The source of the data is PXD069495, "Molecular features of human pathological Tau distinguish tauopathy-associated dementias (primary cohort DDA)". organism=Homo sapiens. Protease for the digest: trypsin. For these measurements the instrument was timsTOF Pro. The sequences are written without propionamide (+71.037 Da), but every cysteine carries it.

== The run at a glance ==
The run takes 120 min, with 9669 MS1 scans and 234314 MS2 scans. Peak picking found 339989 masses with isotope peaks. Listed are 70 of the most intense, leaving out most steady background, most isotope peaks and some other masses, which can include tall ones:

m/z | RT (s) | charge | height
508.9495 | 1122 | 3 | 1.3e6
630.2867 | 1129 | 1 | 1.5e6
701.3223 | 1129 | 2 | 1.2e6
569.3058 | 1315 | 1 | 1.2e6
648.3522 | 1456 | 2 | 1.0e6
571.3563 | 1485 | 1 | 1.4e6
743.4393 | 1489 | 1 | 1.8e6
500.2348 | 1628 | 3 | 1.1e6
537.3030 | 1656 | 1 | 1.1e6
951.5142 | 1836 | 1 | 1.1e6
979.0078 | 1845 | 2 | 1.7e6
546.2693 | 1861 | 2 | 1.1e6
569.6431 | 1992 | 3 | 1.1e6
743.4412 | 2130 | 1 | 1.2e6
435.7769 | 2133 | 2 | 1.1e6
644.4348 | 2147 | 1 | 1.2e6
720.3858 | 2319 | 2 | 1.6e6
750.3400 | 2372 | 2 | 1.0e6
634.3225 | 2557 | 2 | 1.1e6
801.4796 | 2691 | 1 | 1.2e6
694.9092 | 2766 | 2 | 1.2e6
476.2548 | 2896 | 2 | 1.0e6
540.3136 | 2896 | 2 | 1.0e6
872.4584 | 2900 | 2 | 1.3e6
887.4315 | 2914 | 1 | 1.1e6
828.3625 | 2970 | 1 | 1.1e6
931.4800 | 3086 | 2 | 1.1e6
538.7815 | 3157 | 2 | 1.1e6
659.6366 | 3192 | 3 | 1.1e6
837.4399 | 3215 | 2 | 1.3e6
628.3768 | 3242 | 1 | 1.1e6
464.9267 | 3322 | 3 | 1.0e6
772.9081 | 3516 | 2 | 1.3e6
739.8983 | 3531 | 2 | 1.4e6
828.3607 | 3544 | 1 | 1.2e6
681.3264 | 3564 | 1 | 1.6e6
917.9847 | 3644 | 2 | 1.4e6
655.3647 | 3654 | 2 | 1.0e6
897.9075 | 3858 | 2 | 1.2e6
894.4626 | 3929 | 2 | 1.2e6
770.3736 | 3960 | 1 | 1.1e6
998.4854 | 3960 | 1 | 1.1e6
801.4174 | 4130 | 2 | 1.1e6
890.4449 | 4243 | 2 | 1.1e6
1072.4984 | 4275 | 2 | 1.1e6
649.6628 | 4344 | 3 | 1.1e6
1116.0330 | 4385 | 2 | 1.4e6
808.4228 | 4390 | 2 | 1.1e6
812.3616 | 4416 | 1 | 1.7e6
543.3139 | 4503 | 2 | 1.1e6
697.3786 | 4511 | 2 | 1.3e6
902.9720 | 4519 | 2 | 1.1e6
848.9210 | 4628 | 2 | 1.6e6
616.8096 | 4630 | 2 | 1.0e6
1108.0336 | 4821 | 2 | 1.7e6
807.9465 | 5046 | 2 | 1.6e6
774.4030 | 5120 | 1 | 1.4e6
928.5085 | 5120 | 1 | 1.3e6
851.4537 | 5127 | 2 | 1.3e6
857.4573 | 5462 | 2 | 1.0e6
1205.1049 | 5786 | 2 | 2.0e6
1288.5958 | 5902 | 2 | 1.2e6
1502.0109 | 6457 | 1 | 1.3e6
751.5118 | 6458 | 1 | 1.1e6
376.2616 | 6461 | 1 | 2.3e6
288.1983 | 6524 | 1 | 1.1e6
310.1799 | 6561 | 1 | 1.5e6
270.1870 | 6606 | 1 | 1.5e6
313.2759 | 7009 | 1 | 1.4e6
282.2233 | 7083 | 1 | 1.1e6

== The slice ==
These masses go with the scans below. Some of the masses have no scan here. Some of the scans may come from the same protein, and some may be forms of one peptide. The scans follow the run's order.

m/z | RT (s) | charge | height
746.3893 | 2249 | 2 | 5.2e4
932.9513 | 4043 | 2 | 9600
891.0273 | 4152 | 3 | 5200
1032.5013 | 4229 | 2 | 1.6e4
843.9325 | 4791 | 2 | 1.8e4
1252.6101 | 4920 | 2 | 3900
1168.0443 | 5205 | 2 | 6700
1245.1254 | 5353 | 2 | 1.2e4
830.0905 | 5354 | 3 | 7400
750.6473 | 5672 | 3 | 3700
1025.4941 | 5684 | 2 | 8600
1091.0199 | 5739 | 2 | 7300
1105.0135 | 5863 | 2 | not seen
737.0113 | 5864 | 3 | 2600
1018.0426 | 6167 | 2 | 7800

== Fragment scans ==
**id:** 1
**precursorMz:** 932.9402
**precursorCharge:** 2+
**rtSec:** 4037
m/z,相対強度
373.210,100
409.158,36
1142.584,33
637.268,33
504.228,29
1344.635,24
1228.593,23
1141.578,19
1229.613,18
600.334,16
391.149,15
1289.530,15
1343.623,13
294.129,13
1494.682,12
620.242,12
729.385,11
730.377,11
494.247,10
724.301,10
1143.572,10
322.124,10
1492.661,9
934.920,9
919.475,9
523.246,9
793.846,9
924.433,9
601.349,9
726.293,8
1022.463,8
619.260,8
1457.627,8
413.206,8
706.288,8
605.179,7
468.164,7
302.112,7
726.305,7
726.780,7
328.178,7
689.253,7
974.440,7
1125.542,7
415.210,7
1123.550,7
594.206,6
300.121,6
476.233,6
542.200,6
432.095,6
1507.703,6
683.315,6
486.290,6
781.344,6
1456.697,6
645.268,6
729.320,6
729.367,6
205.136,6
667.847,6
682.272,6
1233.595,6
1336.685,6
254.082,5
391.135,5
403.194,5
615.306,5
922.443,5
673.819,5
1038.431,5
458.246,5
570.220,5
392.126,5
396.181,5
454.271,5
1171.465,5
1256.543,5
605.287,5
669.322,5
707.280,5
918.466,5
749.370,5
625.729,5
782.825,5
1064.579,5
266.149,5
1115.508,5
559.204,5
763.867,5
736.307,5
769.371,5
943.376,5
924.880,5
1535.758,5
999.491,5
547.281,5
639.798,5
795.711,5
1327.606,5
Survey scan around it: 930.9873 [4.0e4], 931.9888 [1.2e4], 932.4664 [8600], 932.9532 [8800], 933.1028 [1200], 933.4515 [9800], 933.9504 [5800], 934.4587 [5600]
Top hit: CFSIDSPDSLENIPEK (confidence 99%)
From: Transforming protein RhoA (RHOA, P61586) (or a close relative)
Peaks accounted for: [(373.210, "y3"), (486.290, "y4"), (600.334, "y5"), (729.385, "y6"), (1141.578, "y10"), (1228.593, "y11"), (1343.623, "y12"), (1456.697, "y13"), (322.124, "b2"), (409.158, "b3"), (637.268, "b5"), (724.301, "b6"), (1492.661, "b13"), (1123.550, "y10-18"), (763.867, "y14-17^2+"), (391.149, "b3-18"), (504.228, "b4-18"), (619.260, "b5-18"), (706.288, "b6-18"), (294.129, "a2"), (924.433, "p-17^2+"), (300.121, "internal DSP"), (413.206, "internal IDSP")]

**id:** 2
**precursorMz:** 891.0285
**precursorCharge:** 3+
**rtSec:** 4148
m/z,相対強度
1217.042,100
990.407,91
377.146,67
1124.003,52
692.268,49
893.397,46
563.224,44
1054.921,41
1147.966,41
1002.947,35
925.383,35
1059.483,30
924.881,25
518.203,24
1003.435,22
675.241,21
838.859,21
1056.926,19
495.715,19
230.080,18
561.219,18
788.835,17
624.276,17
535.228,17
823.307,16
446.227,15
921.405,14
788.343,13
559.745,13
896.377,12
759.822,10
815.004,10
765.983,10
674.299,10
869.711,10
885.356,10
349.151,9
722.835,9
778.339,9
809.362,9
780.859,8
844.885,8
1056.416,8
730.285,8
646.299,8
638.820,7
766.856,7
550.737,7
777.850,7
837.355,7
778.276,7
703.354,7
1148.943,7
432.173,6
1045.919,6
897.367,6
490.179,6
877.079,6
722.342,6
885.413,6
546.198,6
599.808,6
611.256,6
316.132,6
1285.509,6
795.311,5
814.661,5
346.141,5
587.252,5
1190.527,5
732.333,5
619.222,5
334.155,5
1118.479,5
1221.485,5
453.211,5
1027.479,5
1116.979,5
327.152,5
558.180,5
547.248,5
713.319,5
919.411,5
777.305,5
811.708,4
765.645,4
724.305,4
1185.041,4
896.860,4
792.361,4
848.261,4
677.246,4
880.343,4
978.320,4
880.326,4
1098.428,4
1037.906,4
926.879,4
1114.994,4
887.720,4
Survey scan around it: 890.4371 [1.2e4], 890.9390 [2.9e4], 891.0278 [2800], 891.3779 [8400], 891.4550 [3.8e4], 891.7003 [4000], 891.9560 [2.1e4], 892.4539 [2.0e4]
Top hit: DNFWEMGDTGPCGPCSEIHYDR (confidence 99%)
From: Alanine--tRNA ligase, cytoplasmic (AARS1, P49588)
Peaks accounted for: [(453.211, "y3"), (703.354, "y5"), (919.411, "y7"), (547.248, "y8^2+"), (1190.527, "y9"), (624.276, "y10^2+"), (759.822, "y12^2+"), (788.343, "y13^2+"), (838.859, "y14^2+"), (896.377, "y15^2+"), (924.881, "y16^2+"), (990.407, "y17^2+"), (1054.921, "y18^2+"), (1147.966, "y19^2+"), (765.645, "y19^3+"), (1221.485, "y20^2+"), (230.080, "b2"), (377.146, "b3"), (563.224, "b4"), (692.268, "b5"), (823.307, "b6"), (880.326, "b7"), (587.252, "y9-17^2+"), (1045.919, "y18-18^2+"), (546.198, "b4-17"), (675.241, "b5-17"), (978.320, "b8-17"), (349.151, "a3"), (535.228, "a4"), (795.311, "a6"), (885.356, "p-17^3+"), (334.155, "internal FW"), (765.983, "y19^3+ 13C"), (925.383, "y16^2+ 13C")]

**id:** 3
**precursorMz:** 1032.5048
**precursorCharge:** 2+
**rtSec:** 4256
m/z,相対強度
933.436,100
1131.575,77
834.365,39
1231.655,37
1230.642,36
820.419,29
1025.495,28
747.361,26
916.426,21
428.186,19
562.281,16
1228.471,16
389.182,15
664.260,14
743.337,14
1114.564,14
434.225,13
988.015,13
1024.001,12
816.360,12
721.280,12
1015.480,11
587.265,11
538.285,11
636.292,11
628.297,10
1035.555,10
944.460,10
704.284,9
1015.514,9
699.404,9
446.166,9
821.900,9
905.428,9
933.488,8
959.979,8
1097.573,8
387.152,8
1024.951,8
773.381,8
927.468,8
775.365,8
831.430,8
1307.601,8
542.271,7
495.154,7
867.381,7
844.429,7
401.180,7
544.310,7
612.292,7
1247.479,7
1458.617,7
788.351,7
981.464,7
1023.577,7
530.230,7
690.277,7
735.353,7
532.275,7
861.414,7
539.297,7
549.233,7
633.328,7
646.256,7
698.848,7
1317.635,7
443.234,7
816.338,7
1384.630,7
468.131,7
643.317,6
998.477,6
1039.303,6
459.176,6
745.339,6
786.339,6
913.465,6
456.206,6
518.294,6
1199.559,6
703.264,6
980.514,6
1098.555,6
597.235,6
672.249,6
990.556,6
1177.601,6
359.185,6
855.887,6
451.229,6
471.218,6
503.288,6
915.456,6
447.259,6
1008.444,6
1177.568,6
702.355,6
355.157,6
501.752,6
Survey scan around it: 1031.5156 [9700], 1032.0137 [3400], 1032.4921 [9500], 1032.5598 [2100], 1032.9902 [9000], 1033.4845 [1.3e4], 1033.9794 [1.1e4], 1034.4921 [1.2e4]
Top hit: FASAGDDGIVVVWNAQTGEK (confidence 99%)
From: WD repeat-containing protein 41 (WDR41, Q9HAD4)
Peaks accounted for: [(434.225, "y4"), (562.281, "y5"), (633.328, "y6"), (747.361, "y7"), (1230.642, "y11"), (844.429, "y16^2+"), (549.233, "b6"), (664.260, "b7"), (721.280, "b8"), (834.365, "b9"), (933.436, "b10"), (1131.575, "b12"), (1317.635, "b13"), (916.426, "y8-17"), (1015.480, "y9-17"), (1114.564, "y10-17"), (646.256, "b7-18"), (703.264, "b8-18"), (816.360, "b9-18"), (1024.001, "p-17^2+"), (1231.655, "y11 13C")]

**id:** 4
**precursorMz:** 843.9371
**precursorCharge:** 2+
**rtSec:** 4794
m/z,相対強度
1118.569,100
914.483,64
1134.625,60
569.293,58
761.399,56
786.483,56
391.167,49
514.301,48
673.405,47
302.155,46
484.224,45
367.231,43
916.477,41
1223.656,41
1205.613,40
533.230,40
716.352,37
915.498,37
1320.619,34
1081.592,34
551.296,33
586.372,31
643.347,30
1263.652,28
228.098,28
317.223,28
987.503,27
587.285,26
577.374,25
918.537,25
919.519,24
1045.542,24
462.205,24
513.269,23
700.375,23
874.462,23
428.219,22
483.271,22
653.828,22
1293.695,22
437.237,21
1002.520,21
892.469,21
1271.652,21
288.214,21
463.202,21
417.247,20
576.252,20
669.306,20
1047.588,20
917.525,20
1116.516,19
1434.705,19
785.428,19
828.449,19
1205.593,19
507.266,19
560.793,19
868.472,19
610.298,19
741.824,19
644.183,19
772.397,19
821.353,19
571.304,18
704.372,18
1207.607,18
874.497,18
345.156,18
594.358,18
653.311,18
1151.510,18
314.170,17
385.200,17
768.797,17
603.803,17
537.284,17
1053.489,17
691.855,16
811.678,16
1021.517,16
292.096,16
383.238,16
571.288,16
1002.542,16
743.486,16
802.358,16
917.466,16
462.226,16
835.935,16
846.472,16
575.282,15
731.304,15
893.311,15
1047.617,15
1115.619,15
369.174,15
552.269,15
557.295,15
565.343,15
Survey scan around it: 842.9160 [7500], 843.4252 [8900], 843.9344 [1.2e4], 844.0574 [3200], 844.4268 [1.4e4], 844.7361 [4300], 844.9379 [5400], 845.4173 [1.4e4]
Top hit: VDVVCLASLSDPELR (confidence 90%)
From: Integrator complex subunit 2 (INTS2, Q9H0H0)
Peaks accounted for: [(417.247, "y3"), (514.301, "y4"), (716.352, "y6"), (916.477, "y8"), (987.503, "y9"), (314.170, "b3"), (587.285, "b5"), (700.375, "b6")]
Looks chimeric with: AVMIDLEPTVVDEVR/2 at m/z 843.45, with b3 302.155, b6 643.347, b7 772.397, y11 1271.652

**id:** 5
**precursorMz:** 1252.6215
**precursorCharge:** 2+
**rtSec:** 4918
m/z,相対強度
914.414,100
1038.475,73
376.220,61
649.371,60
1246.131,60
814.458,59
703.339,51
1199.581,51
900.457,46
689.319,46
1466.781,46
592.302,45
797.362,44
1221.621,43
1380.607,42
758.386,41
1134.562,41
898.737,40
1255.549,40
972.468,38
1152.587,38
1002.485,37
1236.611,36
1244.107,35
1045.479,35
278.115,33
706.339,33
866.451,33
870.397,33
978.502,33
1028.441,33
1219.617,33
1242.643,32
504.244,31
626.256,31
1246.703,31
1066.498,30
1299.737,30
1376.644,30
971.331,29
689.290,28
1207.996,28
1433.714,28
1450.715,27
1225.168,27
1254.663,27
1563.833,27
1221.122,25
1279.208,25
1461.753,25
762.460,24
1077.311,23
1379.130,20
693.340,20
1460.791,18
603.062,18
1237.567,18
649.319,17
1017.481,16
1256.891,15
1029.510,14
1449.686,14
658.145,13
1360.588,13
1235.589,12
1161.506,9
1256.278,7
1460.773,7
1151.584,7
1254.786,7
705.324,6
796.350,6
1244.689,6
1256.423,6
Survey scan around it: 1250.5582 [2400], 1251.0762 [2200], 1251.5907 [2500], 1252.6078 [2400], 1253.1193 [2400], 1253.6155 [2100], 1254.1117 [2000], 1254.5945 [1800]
Top hit: QFIDSNPNQPLVILEM[+15.9949]ESGASAK (confidence 90%)
From: Alanine--tRNA ligase, cytoplasmic (AARS1, P49588)
Peaks accounted for: [(376.220, "y4"), (649.319, "y7"), (796.350, "y8"), (1038.475, "y10"), (1151.584, "y11"), (1460.773, "y14"), (900.457, "y17^2+"), (504.244, "b4"), (705.324, "b6"), (1466.781, "b13"), (1236.611, "b11-18"), (1237.567, "b11-17"), (1244.107, "p-17^2+")]

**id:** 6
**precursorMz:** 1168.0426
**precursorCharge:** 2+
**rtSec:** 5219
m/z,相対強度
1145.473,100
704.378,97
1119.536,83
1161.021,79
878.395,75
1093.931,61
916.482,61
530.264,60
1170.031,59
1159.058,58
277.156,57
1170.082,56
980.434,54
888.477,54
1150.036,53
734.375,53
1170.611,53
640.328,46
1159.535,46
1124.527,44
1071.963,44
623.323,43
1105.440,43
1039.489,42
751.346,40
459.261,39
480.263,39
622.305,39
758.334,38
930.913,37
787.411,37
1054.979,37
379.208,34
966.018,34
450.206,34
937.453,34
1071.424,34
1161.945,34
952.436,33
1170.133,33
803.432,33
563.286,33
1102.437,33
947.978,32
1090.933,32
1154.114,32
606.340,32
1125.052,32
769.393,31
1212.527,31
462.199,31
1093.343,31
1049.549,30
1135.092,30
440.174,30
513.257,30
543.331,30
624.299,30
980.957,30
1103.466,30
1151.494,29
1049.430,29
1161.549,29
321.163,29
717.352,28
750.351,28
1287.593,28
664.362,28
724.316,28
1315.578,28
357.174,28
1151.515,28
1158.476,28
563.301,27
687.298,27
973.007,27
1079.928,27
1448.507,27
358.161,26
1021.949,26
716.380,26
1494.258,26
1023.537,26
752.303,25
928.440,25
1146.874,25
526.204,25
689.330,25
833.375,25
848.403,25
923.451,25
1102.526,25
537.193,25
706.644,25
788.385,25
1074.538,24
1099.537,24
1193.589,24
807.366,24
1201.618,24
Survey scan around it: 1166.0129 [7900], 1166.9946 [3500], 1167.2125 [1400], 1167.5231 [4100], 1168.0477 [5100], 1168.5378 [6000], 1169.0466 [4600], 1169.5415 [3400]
Top hit: LYVTYFGGDEAAGLEADLECK (confidence 99%)
From: Alanine--tRNA ligase, cytoplasmic (AARS1, P49588)
Peaks accounted for: [(321.163, "y2"), (450.206, "y3"), (563.286, "y4"), (878.395, "y7"), (1119.536, "y10"), (980.434, "y18^2+"), (277.156, "b2"), (640.328, "b5"), (787.411, "b6"), (1287.593, "b12"), (1102.526, "y10-17"), (459.261, "b4-18"), (769.393, "b6-18"), (1159.058, "p-18^2+"), (1159.535, "p-17^2+")]

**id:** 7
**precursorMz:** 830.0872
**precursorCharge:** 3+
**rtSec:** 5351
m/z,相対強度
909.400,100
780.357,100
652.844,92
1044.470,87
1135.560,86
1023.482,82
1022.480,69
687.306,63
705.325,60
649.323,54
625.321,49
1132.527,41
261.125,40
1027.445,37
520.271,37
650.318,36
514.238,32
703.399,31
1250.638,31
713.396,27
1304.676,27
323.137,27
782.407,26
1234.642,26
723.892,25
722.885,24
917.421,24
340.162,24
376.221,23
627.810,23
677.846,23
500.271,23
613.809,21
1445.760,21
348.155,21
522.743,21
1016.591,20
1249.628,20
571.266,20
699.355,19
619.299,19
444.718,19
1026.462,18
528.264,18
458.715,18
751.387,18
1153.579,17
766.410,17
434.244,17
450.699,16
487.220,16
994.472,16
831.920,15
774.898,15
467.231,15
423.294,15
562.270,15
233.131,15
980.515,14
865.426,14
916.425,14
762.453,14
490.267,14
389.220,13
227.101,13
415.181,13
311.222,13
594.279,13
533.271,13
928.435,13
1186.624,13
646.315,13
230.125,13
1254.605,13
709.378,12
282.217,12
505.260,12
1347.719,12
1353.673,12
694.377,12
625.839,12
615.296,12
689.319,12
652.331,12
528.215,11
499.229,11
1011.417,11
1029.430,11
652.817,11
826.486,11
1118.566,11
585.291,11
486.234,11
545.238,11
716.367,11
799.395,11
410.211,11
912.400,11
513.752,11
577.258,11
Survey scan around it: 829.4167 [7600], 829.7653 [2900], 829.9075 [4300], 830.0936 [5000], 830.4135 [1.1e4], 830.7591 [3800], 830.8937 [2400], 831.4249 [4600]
Compared with scan 5, this peptide measures about 15.99 Da lighter. The peaks in common include that scan's b6, y4 and y7. Moved by the same mass: scan 5's y8 to 780.357, y10 to 1022.480.
Top hit: QFIDSNPNQPLVILEMESGASAK (confidence 99%)
From: Alanine--tRNA ligase, cytoplasmic (AARS1, P49588)
Peaks accounted for: [(376.221, "y4"), (520.271, "y6"), (649.323, "y7"), (780.357, "y8"), (909.400, "y9"), (1022.480, "y10"), (1135.560, "y11"), (1234.642, "y12"), (1347.719, "y13"), (722.885, "y14^2+"), (389.220, "b3"), (705.325, "b6"), (916.425, "b8"), (1044.470, "b9"), (1254.605, "b11"), (1353.673, "b12"), (486.234, "b4-18"), (487.220, "b4-17"), (687.306, "b6-18"), (1026.462, "b9-18"), (1027.445, "b9-17"), (340.162, "internal PNQ"), (423.294, "internal PLVI"), (1023.482, "y10 13C")]

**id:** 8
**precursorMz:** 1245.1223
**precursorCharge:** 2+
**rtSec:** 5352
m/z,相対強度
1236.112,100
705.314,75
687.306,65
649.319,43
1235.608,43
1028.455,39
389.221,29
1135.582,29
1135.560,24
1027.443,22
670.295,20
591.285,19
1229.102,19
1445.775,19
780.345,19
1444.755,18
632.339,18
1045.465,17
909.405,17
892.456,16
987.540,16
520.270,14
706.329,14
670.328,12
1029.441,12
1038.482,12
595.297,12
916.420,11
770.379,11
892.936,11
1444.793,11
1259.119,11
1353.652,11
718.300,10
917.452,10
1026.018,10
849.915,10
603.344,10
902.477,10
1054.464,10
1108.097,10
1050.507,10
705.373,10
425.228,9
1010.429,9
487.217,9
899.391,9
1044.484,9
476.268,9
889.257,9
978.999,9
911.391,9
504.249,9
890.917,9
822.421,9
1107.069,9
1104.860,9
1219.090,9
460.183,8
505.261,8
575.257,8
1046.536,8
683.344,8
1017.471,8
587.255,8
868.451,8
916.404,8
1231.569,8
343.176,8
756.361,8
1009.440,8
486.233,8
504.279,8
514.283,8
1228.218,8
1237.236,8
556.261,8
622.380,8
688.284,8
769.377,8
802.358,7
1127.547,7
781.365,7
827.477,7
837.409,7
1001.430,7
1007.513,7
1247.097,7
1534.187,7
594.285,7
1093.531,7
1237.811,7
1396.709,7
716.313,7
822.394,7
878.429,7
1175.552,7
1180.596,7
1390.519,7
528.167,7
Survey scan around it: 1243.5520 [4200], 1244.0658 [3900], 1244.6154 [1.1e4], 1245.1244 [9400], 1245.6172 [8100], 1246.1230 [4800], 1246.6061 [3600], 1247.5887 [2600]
Top hit: QFIDSNPNQPLVILEMESGASAK with an M+1 precursor (confidence 80%)
From: Alanine--tRNA ligase, cytoplasmic (AARS1, P49588), if the peptide is right
Peaks accounted for: [(520.270, "y6"), (649.319, "y7"), (780.345, "y8"), (909.405, "y9"), (1135.560, "y11"), (1444.755, "y14"), (892.456, "y17^2+"), (1050.507, "y20^2+"), (1107.069, "y21^2+"), (1180.596, "y22^2+"), (389.221, "b3"), (504.249, "b4"), (591.285, "b5"), (705.314, "b6"), (802.358, "b7"), (916.420, "b8"), (1044.484, "b9"), (486.233, "b4-18"), (487.217, "b4-17"), (687.306, "b6-18"), (688.284, "b6-17"), (899.391, "b8-17"), (1027.443, "b9-17"), (1235.608, "p-18^2+"), (1236.112, "p-17^2+"), (1028.455, "b9-17 13C")]

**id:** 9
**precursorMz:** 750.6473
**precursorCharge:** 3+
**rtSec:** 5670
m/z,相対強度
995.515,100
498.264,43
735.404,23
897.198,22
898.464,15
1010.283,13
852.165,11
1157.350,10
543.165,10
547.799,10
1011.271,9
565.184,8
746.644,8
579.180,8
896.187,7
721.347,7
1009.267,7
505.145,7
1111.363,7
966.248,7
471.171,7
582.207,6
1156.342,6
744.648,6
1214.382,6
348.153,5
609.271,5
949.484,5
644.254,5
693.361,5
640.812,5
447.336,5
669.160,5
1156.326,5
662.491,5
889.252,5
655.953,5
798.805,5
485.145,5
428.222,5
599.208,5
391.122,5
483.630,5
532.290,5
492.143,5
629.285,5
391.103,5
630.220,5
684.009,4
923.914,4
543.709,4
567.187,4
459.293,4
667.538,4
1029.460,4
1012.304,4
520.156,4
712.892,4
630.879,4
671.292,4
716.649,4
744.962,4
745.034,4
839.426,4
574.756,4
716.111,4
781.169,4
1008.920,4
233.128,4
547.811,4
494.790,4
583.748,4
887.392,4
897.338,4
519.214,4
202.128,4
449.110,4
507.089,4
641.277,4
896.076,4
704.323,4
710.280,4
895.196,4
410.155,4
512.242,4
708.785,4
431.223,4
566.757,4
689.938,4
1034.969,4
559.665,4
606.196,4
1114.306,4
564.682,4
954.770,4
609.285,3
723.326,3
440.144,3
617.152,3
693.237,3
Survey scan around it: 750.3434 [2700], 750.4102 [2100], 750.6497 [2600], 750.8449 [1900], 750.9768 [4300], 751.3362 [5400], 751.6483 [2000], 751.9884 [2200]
Top hit: M[+15.9949]SNYDTDLFVPYFEAIQK and an iron(III) ion in place of three protons (+52.911 Da), position not fixed by the fragments (confidence 40%)
From: Alanine--tRNA ligase, cytoplasmic (AARS1, P49588), if the peptide is right
Peaks accounted for: [(459.293, "y4"), (735.404, "y6"), (898.464, "y7"), (995.515, "y8"), (498.264, "y8^2+"), (547.799, "y9^2+"), (781.169, "b6"), (896.187, "b7"), (1009.267, "b8"), (1156.342, "b9"), (744.648, "p-18^3+"), (744.962, "p-17^3+"), (348.153, "internal FEA")]

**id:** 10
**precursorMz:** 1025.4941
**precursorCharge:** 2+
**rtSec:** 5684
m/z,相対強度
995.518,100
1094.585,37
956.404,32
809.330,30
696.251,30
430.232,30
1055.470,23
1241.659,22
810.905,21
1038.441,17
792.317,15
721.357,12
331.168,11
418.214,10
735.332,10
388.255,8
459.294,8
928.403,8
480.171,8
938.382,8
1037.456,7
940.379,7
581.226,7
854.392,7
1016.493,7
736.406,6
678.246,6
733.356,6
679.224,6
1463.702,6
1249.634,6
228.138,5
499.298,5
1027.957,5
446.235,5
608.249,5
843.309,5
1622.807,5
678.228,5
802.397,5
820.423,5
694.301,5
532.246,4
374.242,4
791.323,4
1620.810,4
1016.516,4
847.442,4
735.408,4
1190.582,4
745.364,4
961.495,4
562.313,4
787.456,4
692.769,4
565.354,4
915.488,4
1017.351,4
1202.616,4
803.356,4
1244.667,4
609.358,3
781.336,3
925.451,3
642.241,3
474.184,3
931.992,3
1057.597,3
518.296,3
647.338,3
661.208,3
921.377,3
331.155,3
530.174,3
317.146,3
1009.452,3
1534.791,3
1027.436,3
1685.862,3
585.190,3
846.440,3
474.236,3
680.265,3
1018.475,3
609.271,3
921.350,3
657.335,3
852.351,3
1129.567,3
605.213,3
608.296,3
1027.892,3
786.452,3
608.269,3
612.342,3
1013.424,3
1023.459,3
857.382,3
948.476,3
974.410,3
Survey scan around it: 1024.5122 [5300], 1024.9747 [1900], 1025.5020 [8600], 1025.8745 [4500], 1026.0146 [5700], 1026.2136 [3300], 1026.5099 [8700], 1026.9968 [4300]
Top hit: SNYDTDLFVPYFEAIQK (confidence 99%)
From: Alanine--tRNA ligase, cytoplasmic (AARS1, P49588)
Peaks accounted for: [(388.255, "y3"), (459.294, "y4"), (735.408, "y6"), (995.518, "y8"), (1094.585, "y9"), (1241.659, "y10"), (1685.862, "y14"), (480.171, "b4"), (581.226, "b5"), (696.251, "b6"), (809.330, "b7"), (956.404, "b8"), (1055.470, "b9"), (678.228, "b6-18"), (679.224, "b6-17"), (791.323, "b7-18"), (792.317, "b7-17"), (938.382, "b8-18"), (1037.456, "b9-18"), (1038.441, "b9-17"), (781.336, "a7"), (928.403, "a8"), (1016.493, "p-18^2+"), (608.269, "internal PYFEA"), (721.357, "internal PYFEAI")]

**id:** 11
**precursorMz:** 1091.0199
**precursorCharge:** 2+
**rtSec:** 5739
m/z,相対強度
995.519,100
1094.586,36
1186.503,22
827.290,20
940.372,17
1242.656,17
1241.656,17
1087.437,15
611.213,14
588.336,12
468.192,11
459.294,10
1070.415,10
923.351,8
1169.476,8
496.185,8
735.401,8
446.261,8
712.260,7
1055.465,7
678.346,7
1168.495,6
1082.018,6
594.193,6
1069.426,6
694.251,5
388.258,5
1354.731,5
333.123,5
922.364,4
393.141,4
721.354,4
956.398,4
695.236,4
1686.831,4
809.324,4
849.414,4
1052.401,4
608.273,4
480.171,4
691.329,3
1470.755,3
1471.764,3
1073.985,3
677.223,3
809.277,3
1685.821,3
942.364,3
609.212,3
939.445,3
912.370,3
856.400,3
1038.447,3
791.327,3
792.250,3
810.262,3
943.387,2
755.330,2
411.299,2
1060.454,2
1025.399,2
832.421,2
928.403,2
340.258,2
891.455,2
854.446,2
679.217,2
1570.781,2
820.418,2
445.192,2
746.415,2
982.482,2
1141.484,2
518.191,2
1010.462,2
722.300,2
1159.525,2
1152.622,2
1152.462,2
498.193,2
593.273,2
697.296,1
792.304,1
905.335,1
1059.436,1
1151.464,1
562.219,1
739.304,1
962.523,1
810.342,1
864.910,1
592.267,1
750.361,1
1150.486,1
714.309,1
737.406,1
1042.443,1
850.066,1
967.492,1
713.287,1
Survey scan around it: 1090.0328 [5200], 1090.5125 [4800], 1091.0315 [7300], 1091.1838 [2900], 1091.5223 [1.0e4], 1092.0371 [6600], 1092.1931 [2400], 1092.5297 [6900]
Against scan 10, this peptide measures about 131.05 Da heavier. Shared peaks include scan 10's y3, y4, y6, y8, y9 and y10. Moved by the same mass: that scan's b4 to 611.213 (b5 here), b6 to 827.290 (b7 here), b7 to 940.372 (b8 here), b8 to 1087.437 (b9 here), b9 to 1186.503 (b10 here).
Top hit: MSNYDTDLFVPYFEAIQK (confidence 99%)
From: Alanine--tRNA ligase, cytoplasmic (AARS1, P49588)
Peaks accounted for: [(388.258, "y3"), (459.294, "y4"), (588.336, "y5"), (735.401, "y6"), (995.519, "y8"), (1094.586, "y9"), (1241.656, "y10"), (1354.731, "y11"), (1685.821, "y14"), (333.123, "b3"), (496.185, "b4"), (611.213, "b5"), (712.260, "b6"), (827.290, "b7"), (940.372, "b8"), (1087.437, "b9"), (1186.503, "b10"), (594.193, "b5-17"), (694.251, "b6-18"), (695.236, "b6-17"), (809.277, "b7-18"), (810.262, "b7-17"), (922.364, "b8-18"), (923.351, "b8-17"), (1069.426, "b9-18"), (1070.415, "b9-17"), (1168.495, "b10-18"), (1169.476, "b10-17"), (468.192, "a4"), (912.370, "a8"), (1082.018, "p-18^2+"), (393.141, "internal NYD"), (445.192, "internal DTDL"), (480.171, "internal SNYD"), (608.273, "internal PYFEA"), (721.354, "internal PYFEAI"), (1242.656, "y10 13C"), (1686.831, "y14 13C")]

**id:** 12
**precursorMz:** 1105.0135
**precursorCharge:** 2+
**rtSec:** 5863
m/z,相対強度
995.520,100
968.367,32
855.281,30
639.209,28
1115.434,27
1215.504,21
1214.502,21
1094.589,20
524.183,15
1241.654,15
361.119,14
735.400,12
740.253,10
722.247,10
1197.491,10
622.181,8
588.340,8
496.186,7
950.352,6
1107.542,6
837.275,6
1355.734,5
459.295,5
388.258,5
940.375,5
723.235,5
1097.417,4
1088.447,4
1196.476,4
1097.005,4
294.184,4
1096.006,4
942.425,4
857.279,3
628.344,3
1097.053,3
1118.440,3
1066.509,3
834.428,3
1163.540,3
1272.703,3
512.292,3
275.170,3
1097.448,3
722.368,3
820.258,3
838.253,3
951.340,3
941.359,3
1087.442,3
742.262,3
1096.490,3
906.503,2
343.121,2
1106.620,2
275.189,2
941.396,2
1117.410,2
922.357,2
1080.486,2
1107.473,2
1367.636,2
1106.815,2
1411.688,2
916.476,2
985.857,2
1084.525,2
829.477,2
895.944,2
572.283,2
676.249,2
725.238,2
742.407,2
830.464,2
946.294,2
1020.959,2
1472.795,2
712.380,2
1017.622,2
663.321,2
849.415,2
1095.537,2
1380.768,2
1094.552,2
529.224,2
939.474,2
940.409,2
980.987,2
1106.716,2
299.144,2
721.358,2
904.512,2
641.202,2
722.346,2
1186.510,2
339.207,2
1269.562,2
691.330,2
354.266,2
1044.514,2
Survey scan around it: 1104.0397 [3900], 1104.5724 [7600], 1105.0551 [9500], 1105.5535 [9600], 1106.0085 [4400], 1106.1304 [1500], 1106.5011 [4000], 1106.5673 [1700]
Against scan 11, the neutral mass is about 27.99 Da heavier. Shared peaks include scan 11's y3, y4, y5, y6, y8, y9 and y10. Shifted by that mass: that scan's b3 to 361.119, b4 to 524.183, b5 to 639.209, b6 to 740.253, b7 to 855.281.
Top hit: [+27.9949]-MSNYDTDLFVPYFEAIQK (confidence 80%)
From: Alanine--tRNA ligase, cytoplasmic (AARS1, P49588), if the peptide is right
Peaks accounted for: [(275.170, "y2"), (388.258, "y3"), (459.295, "y4"), (588.340, "y5"), (735.400, "y6"), (995.520, "y8"), (1094.589, "y9"), (1241.654, "y10"), (361.119, "b3"), (524.183, "b4"), (639.209, "b5"), (740.253, "b6"), (855.281, "b7"), (968.367, "b8"), (1115.434, "b9"), (1214.502, "b10"), (834.428, "y14-18^2+"), (622.181, "b5-17"), (722.247, "b6-18"), (723.235, "b6-17"), (837.275, "b7-18"), (838.253, "b7-17"), (950.352, "b8-18"), (951.340, "b8-17"), (1097.417, "b9-18"), (1196.476, "b10-18"), (1197.491, "b10-17"), (496.186, "a4"), (940.375, "a8"), (1087.442, "a9"), (1186.510, "a10"), (1096.006, "p-18^2+"), (1096.490, "p-17^2+"), (721.358, "internal PYFEAI"), (1215.504, "b10 13C")]

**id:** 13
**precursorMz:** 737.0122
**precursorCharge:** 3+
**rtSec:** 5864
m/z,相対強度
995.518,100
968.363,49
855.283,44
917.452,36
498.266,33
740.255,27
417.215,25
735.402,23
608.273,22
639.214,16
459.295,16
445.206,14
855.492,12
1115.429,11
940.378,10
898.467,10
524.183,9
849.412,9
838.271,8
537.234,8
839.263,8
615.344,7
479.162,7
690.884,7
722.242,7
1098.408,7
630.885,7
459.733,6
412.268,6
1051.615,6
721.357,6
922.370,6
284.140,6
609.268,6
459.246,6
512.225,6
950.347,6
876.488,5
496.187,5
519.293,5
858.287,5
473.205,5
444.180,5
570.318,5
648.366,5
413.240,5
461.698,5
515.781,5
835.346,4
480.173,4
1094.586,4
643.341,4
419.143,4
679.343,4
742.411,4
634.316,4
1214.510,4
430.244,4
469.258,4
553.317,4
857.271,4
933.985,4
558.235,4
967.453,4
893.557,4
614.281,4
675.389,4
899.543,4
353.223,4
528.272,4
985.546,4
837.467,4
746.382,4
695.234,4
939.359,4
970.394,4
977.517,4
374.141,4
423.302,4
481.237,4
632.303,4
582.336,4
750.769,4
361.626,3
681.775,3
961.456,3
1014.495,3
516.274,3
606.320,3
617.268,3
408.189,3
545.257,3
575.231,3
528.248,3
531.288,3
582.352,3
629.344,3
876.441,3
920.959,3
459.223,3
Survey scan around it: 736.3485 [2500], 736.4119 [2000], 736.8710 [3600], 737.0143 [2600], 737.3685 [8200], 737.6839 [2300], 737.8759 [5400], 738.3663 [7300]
Against scan 11, this peptide measures about 27.99 Da heavier. Shared peaks include scan 11's y4, y6, y8 and y9. Shifted by that mass: that scan's b4 to 524.183, b5 to 639.214, b6 to 740.255, b7 to 855.283, b8 to 968.363.
Top hit: [+27.9949]-MSNYDTDLFVPYFEAIQK (confidence 80%)
From: Alanine--tRNA ligase, cytoplasmic (AARS1, P49588), if the peptide is right
Peaks accounted for: [(459.295, "y4"), (735.402, "y6"), (898.467, "y7"), (995.518, "y8"), (498.266, "y8^2+"), (1094.586, "y9"), (524.183, "b4"), (639.214, "b5"), (740.255, "b6"), (855.283, "b7"), (968.363, "b8"), (1115.429, "b9"), (1214.510, "b10"), (570.318, "y5-18"), (977.517, "y8-18"), (722.242, "b6-18"), (838.271, "b7-17"), (950.347, "b8-18"), (1098.408, "b9-17"), (496.187, "a4"), (940.378, "a8"), (408.189, "internal PYF"), (480.173, "internal SNYD"), (537.234, "internal PYFE"), (608.273, "internal PYFEA"), (721.357, "internal PYFEAI")]

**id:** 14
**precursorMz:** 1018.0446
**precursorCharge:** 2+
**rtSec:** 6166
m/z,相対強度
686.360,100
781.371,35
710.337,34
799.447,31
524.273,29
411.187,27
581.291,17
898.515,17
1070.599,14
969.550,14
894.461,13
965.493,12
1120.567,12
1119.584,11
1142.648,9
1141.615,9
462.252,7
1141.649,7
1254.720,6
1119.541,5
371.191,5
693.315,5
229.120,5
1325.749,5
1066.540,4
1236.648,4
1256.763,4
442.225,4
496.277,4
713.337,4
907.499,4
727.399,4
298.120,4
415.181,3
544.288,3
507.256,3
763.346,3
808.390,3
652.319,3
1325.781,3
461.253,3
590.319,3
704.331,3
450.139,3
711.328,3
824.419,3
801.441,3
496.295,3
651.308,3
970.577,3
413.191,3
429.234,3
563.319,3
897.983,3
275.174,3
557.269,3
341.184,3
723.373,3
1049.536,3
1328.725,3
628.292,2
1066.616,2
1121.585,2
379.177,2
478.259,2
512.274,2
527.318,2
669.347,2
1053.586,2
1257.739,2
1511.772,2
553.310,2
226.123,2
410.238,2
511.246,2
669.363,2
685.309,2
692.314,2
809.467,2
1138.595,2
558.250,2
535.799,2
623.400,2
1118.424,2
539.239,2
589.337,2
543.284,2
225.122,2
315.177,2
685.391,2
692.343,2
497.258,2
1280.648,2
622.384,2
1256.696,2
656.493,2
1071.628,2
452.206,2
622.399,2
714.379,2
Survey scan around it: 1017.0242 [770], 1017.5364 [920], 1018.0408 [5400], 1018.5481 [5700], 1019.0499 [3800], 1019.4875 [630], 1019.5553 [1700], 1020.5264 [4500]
Top hit: [-18.0106]-EIADLGEALATAVIPQWQK (confidence 75%)
From: Alanine--tRNA ligase, cytoplasmic (AARS1, P49588), if the peptide is right
Peaks accounted for: [(275.174, "y2"), (461.253, "y3"), (686.360, "y5"), (799.447, "y6"), (898.515, "y7"), (969.550, "y8"), (1070.599, "y9"), (535.799, "y9^2+"), (1141.649, "y10"), (1254.720, "y11"), (1325.749, "y12"), (225.122, "b2"), (411.187, "b4"), (524.273, "b5"), (581.291, "b6"), (710.337, "b7"), (781.371, "b8"), (894.461, "b9"), (965.493, "b10"), (1066.540, "b11"), (1236.648, "b13"), (669.347, "y5-17"), (1053.586, "y9-17"), (692.314, "b7-18"), (1119.584, "b12-18"), (496.277, "a5"), (229.120, "internal DL"), (371.191, "internal LGEA"), (415.181, "internal DLGE"), (1142.648, "y10 13C")]

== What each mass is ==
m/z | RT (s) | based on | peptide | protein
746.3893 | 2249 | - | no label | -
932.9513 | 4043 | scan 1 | CFSIDSPDSLENIPEK | RHOA (or a close relative)
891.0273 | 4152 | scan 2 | DNFWEMGDTGPCGPCSEIHYDR | AARS1
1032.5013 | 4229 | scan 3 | FASAGDDGIVVVWNAQTGEK | WDR41
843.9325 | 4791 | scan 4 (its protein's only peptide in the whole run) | VDVVCLASLSDPELR | INTS2 (rests on one peptide)
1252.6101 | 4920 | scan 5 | QFIDSNPNQPLVILEM[+15.9949]ESGASAK | AARS1
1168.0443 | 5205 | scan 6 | LYVTYFGGDEAAGLEADLECK | AARS1
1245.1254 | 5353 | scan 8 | QFIDSNPNQPLVILEMESGASAK with an M+1 precursor (uncertain) | AARS1, if the peptide is right
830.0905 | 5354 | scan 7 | QFIDSNPNQPLVILEMESGASAK | AARS1
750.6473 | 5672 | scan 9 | M[+15.9949]SNYDTDLFVPYFEAIQK and an iron(III) ion in place of three protons (+52.911 Da), position not fixed by the fragments (only a guess) | AARS1, if the peptide is right
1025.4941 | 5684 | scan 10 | SNYDTDLFVPYFEAIQK | AARS1
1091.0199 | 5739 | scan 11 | MSNYDTDLFVPYFEAIQK | AARS1
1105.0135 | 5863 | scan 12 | [+27.9949]-MSNYDTDLFVPYFEAIQK (uncertain) | AARS1, if the peptide is right
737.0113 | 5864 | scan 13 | [+27.9949]-MSNYDTDLFVPYFEAIQK (uncertain) | AARS1, if the peptide is right
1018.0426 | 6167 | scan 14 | [-18.0106]-EIADLGEALATAVIPQWQK (uncertain) | AARS1, if the peptide is right

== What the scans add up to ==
- Scans 2, 5, 6, 7, 10 and 11: 5 peptides of Alanine--tRNA ligase, cytoplasmic (AARS1, P49588). These scans cover residues 133-153, 173-194, 255-272 and 847-869 of its 968 residues. Scans 8, 9, 12, 13 and 14 may belong here too.